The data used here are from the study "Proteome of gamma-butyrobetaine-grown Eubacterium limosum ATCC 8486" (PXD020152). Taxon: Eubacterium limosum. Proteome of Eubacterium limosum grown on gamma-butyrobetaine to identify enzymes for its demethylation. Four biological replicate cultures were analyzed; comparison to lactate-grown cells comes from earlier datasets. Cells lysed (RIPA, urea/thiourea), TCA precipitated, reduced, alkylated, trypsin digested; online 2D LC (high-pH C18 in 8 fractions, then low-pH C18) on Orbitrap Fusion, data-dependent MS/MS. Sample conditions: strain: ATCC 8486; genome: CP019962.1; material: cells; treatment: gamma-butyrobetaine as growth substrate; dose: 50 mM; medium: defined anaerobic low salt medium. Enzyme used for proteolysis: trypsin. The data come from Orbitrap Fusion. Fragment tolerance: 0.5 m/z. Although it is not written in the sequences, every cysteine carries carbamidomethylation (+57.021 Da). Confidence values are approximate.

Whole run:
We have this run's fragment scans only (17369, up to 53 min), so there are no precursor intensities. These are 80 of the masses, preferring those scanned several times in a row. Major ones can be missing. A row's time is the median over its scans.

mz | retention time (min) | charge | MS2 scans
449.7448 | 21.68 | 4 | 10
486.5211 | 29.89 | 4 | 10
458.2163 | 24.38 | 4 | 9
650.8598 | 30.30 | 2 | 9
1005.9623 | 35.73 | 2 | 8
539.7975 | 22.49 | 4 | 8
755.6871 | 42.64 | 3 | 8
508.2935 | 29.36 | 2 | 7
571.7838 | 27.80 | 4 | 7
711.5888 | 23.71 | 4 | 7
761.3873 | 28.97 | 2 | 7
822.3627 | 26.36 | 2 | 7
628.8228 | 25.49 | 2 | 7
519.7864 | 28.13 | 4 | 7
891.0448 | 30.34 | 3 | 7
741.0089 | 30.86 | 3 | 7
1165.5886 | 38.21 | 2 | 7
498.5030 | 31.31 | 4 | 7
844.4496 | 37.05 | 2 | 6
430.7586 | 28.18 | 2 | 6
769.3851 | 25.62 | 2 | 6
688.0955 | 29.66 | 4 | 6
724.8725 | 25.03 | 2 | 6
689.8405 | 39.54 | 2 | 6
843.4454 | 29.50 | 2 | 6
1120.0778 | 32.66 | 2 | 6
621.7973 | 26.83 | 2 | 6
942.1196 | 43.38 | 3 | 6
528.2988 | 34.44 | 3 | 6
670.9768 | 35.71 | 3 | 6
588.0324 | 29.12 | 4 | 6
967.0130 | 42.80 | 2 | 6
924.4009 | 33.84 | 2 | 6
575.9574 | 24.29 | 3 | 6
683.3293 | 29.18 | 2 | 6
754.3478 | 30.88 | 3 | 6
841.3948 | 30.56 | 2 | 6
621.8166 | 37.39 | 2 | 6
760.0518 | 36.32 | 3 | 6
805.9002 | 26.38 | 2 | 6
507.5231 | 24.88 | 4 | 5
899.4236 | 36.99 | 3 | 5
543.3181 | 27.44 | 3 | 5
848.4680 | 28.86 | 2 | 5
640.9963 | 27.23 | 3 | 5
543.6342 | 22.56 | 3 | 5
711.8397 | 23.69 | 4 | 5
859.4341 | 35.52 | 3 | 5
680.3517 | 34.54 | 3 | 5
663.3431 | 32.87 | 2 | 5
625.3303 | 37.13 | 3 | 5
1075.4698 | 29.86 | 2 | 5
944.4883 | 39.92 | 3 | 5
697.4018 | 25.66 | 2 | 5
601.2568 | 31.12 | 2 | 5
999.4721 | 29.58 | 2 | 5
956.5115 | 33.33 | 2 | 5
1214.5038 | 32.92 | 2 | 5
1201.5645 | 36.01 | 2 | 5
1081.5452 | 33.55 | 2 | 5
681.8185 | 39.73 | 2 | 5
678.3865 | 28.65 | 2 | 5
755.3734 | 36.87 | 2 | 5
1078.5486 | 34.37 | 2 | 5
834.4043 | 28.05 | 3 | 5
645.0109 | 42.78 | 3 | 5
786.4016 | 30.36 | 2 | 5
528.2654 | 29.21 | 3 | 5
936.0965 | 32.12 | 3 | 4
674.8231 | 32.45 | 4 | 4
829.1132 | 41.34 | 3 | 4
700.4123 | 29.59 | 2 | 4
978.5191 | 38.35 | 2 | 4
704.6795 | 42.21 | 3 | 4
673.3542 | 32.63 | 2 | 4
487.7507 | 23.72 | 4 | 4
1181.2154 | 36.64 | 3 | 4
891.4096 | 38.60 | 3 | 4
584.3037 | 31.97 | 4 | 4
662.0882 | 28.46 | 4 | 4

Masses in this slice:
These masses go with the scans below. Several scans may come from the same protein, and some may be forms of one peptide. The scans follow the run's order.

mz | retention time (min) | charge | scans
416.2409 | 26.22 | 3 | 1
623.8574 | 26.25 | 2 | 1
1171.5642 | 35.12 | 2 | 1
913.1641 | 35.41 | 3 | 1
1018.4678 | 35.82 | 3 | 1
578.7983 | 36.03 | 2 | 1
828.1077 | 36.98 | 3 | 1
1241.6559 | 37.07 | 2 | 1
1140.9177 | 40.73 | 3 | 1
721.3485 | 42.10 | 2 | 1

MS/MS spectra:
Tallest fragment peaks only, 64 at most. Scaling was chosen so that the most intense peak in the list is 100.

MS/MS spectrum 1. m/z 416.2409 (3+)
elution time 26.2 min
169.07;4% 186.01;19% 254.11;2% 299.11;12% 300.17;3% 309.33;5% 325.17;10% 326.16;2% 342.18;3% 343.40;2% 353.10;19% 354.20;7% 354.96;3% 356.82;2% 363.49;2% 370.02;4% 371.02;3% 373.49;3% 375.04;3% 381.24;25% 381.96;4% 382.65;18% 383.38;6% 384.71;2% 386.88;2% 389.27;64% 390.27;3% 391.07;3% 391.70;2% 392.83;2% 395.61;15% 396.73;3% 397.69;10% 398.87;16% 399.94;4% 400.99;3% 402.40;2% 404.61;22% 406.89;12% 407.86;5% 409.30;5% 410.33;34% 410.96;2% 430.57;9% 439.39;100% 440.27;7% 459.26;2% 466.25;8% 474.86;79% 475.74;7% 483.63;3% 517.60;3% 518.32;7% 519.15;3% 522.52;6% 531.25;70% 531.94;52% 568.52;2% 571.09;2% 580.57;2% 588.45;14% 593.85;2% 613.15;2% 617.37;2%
Fragment ions: [(439.39, "y7²⁺"), (474.86, "y8²⁺"), (531.25, "y9²⁺"), (410.33, "p-H2O³⁺"), (404.61, "b8-H2O²⁺"), (353.10, "b4-NH3"), (186.01, "b2"), (382.65, "y6²⁺"), (588.45, "y10²⁺"), (299.11, "b3"), (518.32, "y4"), (354.20, "b4-NH3 M+1"), (519.15, "y4 M+1"), (617.37, "y5")]
Best candidate: ANLALFVPHHK - confident, 98%
From: Selenate reductase subunit YgfK (B2M23_18870, A0AAC9QXC5)

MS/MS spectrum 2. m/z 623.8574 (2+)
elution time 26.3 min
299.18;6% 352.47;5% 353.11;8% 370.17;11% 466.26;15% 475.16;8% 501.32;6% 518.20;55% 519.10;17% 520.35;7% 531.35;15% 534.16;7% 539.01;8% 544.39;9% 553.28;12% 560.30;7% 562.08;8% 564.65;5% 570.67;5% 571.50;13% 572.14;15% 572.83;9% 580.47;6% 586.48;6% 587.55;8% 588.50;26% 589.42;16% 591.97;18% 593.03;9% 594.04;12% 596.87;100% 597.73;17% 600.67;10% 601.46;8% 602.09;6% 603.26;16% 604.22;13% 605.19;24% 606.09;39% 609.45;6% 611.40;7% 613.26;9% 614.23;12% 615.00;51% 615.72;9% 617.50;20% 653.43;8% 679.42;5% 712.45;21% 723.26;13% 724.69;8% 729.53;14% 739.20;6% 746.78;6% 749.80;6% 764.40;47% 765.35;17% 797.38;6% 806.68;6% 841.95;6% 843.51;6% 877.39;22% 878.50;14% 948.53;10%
Same neutral mass as scan 1, in a different charge state and at about the same time. The peaks in common include that scan's b3, y4, y5, y9²⁺ and y10²⁺.
Fragment ions: [(518.20, "y4"), (615.00, "p-H2O²⁺"), (764.40, "y6"), (588.50, "y10²⁺"), (877.39, "y7"), (712.45, "b7-NH3"), (617.50, "y5"), (765.35, "y6 M+1"), (519.10, "y4 M+1"), (531.35, "y9²⁺"), (466.26, "b5-NH3"), (878.50, "y7 M+1"), (729.53, "b7"), (370.17, "b4"), (948.53, "y8"), (613.26, "b6-NH3"), (353.11, "b4-NH3"), (501.32, "y4-NH3"), (299.18, "b3")]
Best candidate: ANLALFVPHHK - confident, 99%
From: Selenate reductase subunit YgfK (B2M23_18870, A0AAC9QXC5)

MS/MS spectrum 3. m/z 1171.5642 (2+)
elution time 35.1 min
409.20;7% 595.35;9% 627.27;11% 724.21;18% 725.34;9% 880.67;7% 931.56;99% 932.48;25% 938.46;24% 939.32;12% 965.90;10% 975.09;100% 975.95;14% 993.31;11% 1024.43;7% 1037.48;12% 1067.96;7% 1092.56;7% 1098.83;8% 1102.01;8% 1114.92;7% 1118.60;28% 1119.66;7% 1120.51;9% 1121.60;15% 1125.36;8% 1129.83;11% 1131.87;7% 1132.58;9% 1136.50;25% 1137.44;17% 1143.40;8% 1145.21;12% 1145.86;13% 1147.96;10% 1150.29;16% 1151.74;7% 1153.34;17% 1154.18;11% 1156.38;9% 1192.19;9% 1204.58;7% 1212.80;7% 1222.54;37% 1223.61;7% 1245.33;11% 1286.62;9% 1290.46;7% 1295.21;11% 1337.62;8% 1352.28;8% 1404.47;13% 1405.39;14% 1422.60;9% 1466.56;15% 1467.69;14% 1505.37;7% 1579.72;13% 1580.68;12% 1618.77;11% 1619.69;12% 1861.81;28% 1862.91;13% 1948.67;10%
Fragment ions: [(975.09, "y18²⁺"), (931.56, "y17²⁺"), (1222.54, "y11"), (1861.81, "y17"), (938.46, "y8"), (724.21, "y6"), (1466.56, "y13"), (1467.69, "y13 M+1"), (1579.72, "y14"), (1862.91, "y17 M+1"), (939.32, "y8 M+1"), (1619.69, "b15 M+1"), (1037.48, "y9"), (1580.68, "y14 M+1"), (1618.77, "b15"), (965.90, "y18-H2O²⁺"), (1120.51, "b10"), (725.34, "y6 M+1"), (595.35, "y5"), (1337.62, "y12"), (409.20, "y3"), (1024.43, "y19²⁺"), (1223.61, "y11 M+1"), (1092.56, "a10"), (1204.58, "y11-H2O")]
Best candidate: FFVSPGQIEDGQVTIEGEDFK - confident, 99%
From: Ribosomal RNA small subunit methyltransferase E (PTZ04_10950, A0ABT5UTD0)

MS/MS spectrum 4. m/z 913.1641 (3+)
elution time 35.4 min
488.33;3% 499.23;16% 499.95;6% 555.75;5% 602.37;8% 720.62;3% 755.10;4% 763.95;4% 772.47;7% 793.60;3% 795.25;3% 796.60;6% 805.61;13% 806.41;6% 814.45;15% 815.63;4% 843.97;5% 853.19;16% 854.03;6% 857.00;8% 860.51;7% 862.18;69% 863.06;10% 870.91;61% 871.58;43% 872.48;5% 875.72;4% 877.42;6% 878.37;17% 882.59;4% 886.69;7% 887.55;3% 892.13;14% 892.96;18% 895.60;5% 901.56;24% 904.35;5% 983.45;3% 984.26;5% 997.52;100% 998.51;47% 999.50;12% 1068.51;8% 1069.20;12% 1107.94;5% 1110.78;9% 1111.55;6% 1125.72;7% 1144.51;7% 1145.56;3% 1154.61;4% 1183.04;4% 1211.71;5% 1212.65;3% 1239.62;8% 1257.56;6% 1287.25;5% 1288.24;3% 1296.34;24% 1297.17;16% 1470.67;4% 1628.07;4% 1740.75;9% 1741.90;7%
Fragment ions: [(997.52, "y9"), (862.18, "b17-H2O²⁺"), (870.91, "b17²⁺"), (998.51, "y9 M+1"), (871.58, "y17²⁺"), (1296.34, "b25²⁺"), (499.23, "y9²⁺ or b9²⁺"), (814.45, "b16²⁺"), (805.61, "b16-H2O²⁺"), (1110.78, "y10"), (1740.75, "b17"), (1068.51, "b21²⁺"), (602.37, "y5"), (772.47, "y7"), (1125.72, "b22²⁺"), (1211.71, "y11"), (882.59, "y8-H2O"), (1470.67, "y14"), (1183.04, "b23²⁺"), (1154.61, "b11"), (763.95, "b15²⁺"), (720.62, "b14²⁺"), (983.45, "b19²⁺"), (488.33, "y4"), (1212.65, "y11 M+1")]
Best candidate: VRLEGNVIDASIGDSTLPQGINDIIK - confident, 99%
From: Selenate reductase subunit YgfK (B2M23_18870, A0AAC9QXC5)

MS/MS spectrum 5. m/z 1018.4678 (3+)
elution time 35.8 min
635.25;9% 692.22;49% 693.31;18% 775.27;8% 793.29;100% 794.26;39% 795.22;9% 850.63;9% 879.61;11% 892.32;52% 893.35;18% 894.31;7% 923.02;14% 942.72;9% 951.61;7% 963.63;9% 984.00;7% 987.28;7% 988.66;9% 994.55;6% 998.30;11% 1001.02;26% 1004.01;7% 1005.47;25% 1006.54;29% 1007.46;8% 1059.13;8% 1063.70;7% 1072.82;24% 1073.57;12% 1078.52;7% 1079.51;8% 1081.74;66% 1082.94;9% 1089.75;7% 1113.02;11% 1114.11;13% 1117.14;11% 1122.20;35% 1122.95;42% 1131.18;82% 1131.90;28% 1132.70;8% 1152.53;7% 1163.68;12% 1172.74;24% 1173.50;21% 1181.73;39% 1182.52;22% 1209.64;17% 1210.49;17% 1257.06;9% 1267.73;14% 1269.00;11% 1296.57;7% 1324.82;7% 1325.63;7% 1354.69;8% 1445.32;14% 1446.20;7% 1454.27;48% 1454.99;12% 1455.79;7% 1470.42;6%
Fragment ions: [(793.29, "y7"), (1131.18, "b20²⁺"), (1081.74, "b19²⁺"), (892.32, "y8"), (692.22, "y6"), (1454.27, "b26²⁺"), (794.26, "y7 M+1"), (1181.73, "b21²⁺"), (1122.20, "b20-H2O²⁺"), (1005.47, "y9"), (893.35, "y8 M+1"), (693.31, "y6 M+1"), (1210.49, "b22²⁺"), (1209.64, "y11"), (1267.73, "b23²⁺"), (923.02, "b16²⁺"), (1445.32, "b26-H2O²⁺ or y26-NH3²⁺"), (879.61, "b15²⁺"), (850.63, "y16²⁺"), (635.25, "y5"), (988.66, "y18²⁺"), (775.27, "y7-H2O"), (1354.69, "b11"), (1078.52, "b9"), (951.61, "b17²⁺"), (1324.82, "b24²⁺"), (1296.57, "y12"), (1152.53, "y10")]
Best candidate: FTLYHTLSDFEDSSNSGFLVTGDNCVK - confident, 99%
From: Selenate reductase subunit YgfK (B2M23_18870, A0AAC9QXC5)

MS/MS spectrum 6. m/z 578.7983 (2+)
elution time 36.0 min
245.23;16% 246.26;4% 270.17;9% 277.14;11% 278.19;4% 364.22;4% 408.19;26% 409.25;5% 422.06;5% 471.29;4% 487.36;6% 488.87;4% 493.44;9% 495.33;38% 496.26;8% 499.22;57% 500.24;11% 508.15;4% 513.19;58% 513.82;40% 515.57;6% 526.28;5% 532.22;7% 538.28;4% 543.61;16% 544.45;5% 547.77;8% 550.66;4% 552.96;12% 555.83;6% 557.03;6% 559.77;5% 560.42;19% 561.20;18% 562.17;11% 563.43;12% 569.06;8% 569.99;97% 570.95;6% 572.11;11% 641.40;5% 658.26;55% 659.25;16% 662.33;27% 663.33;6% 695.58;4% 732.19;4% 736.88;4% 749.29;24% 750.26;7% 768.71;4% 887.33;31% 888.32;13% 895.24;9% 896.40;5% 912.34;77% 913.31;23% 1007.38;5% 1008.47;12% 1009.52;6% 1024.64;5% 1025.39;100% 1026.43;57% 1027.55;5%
Fragment ions: [(1025.39, "b9"), (569.99, "p-H2O²⁺"), (912.34, "b8"), (499.22, "b5"), (1026.43, "b9 M+1"), (658.26, "y5"), (495.33, "y4"), (887.33, "y7"), (662.33, "b6"), (408.19, "y3"), (749.29, "b7"), (913.31, "b8 M+1"), (659.25, "y5 M+1"), (245.23, "y2"), (888.32, "y7 M+1"), (1008.47, "b9-NH3"), (500.24, "b5 M+1"), (270.17, "b3"), (895.24, "b8-NH3"), (496.26, "y4 M+1"), (750.26, "b7 M+1"), (663.33, "b6 M+1"), (1009.52, "b9-NH3 M+1"), (1007.38, "b9-H2O"), (409.25, "y3 M+1"), (896.40, "b8-NH3 M+1"), (732.19, "b7-NH3")]
Best candidate: AVVNN(deam)YSYLL - tentative, 60%; else AVVN(deam)NYSYLL - doubtful, 35%
Localization is not certain.
From: Selenate reductase subunit YgfK (B2M23_18870, A0AAC9QXC5)

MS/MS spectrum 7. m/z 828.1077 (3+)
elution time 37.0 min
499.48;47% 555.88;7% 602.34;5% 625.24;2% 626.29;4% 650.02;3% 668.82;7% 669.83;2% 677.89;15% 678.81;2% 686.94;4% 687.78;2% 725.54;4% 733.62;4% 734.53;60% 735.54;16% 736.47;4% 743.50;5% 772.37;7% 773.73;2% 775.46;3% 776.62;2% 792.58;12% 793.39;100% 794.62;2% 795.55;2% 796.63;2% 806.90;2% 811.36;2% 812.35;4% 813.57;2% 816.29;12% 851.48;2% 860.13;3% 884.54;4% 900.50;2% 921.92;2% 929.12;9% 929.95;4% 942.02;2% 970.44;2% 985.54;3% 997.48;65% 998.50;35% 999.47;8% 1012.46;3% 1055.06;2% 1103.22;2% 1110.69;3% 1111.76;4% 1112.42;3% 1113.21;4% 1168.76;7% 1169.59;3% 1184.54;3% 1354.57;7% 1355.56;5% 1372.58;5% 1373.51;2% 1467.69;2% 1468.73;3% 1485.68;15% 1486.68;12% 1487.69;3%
Relative to scan 4, the neutral mass is about 255.17 Da lighter. Recurring here: scan 4's y5, y7, y9 and y10. Shifted by that mass, divided by the ion's charge: that scan's b16²⁺ to 686.94 (b14²⁺ here), b17 to 1485.68 (b15 here), b17²⁺ to 743.50 (b15²⁺ here).
Fragment ions: [(997.48, "y9"), (734.53, "b15-H2O²⁺"), (499.48, "y9²⁺"), (998.50, "y9 M+1"), (677.89, "b14-H2O²⁺"), (1485.68, "b15"), (1486.68, "b15 M+1"), (792.58, "y15²⁺"), (929.12, "y18²⁺"), (555.88, "y10²⁺"), (1354.57, "b14-H2O"), (772.37, "y7"), (602.34, "y5"), (1372.58, "b14"), (743.50, "b15²⁺"), (812.35, "b8"), (884.54, "b18²⁺"), (686.94, "b14²⁺"), (626.29, "b6"), (985.54, "y19²⁺"), (1110.69, "y10"), (1184.54, "b12"), (1012.46, "b10"), (650.02, "y12²⁺"), (900.50, "y8"), (1467.69, "b15-H2O"), (1373.51, "b14 M+1")]
Best candidate: LEGNVIDASIGDSTLPQGINDIIK - fairly confident, 90%
From: Selenate reductase subunit YgfK (B2M23_18870, A0AAC9QXC5)

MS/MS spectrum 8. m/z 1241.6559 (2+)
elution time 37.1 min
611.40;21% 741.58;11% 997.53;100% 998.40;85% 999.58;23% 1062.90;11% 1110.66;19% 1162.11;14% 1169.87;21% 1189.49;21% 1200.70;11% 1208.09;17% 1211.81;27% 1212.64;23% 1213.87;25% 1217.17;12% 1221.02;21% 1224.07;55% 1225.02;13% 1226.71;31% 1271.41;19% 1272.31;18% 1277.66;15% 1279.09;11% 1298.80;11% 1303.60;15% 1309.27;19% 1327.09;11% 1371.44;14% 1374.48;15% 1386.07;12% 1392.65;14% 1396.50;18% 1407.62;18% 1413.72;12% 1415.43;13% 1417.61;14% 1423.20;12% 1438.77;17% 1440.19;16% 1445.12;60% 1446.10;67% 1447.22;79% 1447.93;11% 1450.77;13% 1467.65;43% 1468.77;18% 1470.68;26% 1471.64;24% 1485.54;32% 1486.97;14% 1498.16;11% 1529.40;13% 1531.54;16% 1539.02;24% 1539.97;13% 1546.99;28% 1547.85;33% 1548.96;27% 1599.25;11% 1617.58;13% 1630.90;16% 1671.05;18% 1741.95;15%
Same neutral mass as scan 7, in a different charge state and at about the same time. Recurring here: that scan's b15, y9 and y10.
Fragment ions: [(997.53, "y9"), (1467.65, "b15-H2O"), (1485.54, "b15"), (1211.81, "y11"), (1470.68, "y14"), (1471.64, "y14 M+1"), (1212.64, "y11 M+1"), (1110.66, "y10"), (1271.41, "b13"), (1671.05, "y16"), (1272.31, "b13 M+1"), (1468.77, "b15-H2O M+1"), (1741.95, "y17"), (1413.72, "y13"), (741.58, "b7"), (1298.80, "y12")]
Best candidate: LEGNVIDASIGDSTLPQGINDIIK - fairly confident, 90%
From: Selenate reductase subunit YgfK (B2M23_18870, A0AAC9QXC5)

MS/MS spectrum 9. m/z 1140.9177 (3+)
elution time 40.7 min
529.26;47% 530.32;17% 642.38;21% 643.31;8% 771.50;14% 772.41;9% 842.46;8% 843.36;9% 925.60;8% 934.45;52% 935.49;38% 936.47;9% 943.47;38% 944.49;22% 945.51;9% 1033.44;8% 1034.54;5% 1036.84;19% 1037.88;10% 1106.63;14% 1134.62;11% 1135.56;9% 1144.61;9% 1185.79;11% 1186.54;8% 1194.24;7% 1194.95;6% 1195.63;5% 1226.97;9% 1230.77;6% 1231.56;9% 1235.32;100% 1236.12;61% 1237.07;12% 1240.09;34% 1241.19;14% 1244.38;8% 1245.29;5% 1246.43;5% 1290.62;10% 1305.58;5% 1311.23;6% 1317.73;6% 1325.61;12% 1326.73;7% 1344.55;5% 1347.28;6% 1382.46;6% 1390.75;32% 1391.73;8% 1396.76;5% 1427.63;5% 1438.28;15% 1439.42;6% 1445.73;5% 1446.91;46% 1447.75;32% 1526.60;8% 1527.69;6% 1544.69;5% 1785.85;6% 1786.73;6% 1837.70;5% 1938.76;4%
Fragment ions: [(1235.32, "b25-H2O²⁺"), (934.45, "y8"), (529.26, "y5"), (1446.91, "b28²⁺"), (943.47, "b10"), (935.49, "y8 M+1"), (1240.09, "y23²⁺"), (944.49, "b10 M+1"), (642.38, "y6"), (530.32, "y5 M+1"), (771.50, "y7"), (1325.61, "b26²⁺"), (1134.62, "y10"), (1185.79, "b24-H2O²⁺"), (1290.62, "y24²⁺"), (1135.56, "y10 M+1"), (772.41, "y7 M+1"), (842.46, "b9"), (643.31, "y6 M+1"), (1033.44, "y9"), (925.60, "b10-H2O"), (1244.38, "b25²⁺"), (1786.73, "b18 M+1"), (1785.85, "b18"), (1034.54, "y9 M+1"), (1544.69, "b30²⁺")]
Best candidate: MVALGAGELTPGNFAENITTEGITVYELPVGTR - fairly confident, 90%
From: MOSC domain-containing protein (B2M23_10920, A0AAC9QUQ1)

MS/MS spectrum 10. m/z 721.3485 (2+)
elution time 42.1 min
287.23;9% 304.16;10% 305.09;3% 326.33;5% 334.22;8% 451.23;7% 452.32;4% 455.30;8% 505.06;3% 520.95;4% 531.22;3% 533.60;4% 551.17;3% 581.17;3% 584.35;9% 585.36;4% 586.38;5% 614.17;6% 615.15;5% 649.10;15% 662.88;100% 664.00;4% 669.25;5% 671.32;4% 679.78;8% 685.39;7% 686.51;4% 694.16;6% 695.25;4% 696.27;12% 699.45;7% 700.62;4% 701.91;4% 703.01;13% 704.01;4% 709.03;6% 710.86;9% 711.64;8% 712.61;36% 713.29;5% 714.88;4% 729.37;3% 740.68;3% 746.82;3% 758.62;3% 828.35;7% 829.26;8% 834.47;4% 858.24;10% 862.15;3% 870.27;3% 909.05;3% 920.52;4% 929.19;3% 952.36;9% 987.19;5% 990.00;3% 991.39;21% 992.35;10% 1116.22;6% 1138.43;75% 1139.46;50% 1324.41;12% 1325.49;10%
Fragment ions: [(1138.43, "b9"), (1139.46, "b9 M+1"), (712.61, "p-H2O²⁺"), (991.39, "b8"), (1324.41, "b10"), (1325.49, "b10 M+1"), (858.24, "y6"), (304.16, "y2"), (992.35, "b8 M+1"), (584.35, "b5"), (455.30, "b4"), (685.39, "a6"), (451.23, "y3"), (828.35, "b7"), (614.17, "y4"), (713.29, "b6"), (326.33, "b3"), (585.36, "b5 M+1"), (729.37, "y5")]
Best candidate: LVLEEEDYFWV - confident, 99%
From: Uncharacterized protein (B2M23_15320, A0AAC9W4E0)

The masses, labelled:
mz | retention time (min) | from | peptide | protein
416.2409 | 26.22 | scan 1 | ANLALFVPHHK | Selenate reductase subunit YgfK (A0AAC9QXC5)
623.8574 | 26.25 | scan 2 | ANLALFVPHHK | Selenate reductase subunit YgfK (A0AAC9QXC5)
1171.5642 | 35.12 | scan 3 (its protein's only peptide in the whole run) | FFVSPGQIEDGQVTIEGEDFK | Ribosomal RNA small subunit methyltransferase E (A0ABT5UTD0) (rests on one peptide)
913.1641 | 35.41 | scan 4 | VRLEGNVIDASIGDSTLPQGINDIIK | Selenate reductase subunit YgfK (A0AAC9QXC5)
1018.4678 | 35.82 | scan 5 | FTLYHTLSDFEDSSNSGFLVTGDNCVK | Selenate reductase subunit YgfK (A0AAC9QXC5)
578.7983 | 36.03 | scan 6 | AVVNN(deam)YSYLL (site uncertain) | Selenate reductase subunit YgfK (A0AAC9QXC5)
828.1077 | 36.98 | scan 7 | LEGNVIDASIGDSTLPQGINDIIK | Selenate reductase subunit YgfK (A0AAC9QXC5)
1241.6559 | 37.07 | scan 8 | LEGNVIDASIGDSTLPQGINDIIK | Selenate reductase subunit YgfK (A0AAC9QXC5)
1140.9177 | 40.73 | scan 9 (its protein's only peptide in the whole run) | MVALGAGELTPGNFAENITTEGITVYELPVGTR | MOSC domain-containing protein (A0AAC9QUQ1) (rests on one peptide)
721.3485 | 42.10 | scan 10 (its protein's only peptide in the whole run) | LVLEEEDYFWV | Uncharacterized protein (A0AAC9W4E0) (rests on one peptide)

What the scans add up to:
- Scans 1, 2, 4, 5, 6, 7 and 8: 5 peptides of Selenate reductase subunit YgfK (B2M23_18870, A0AAC9QXC5). These scans cover residues 894-904 and 936-998 of its 998 residues.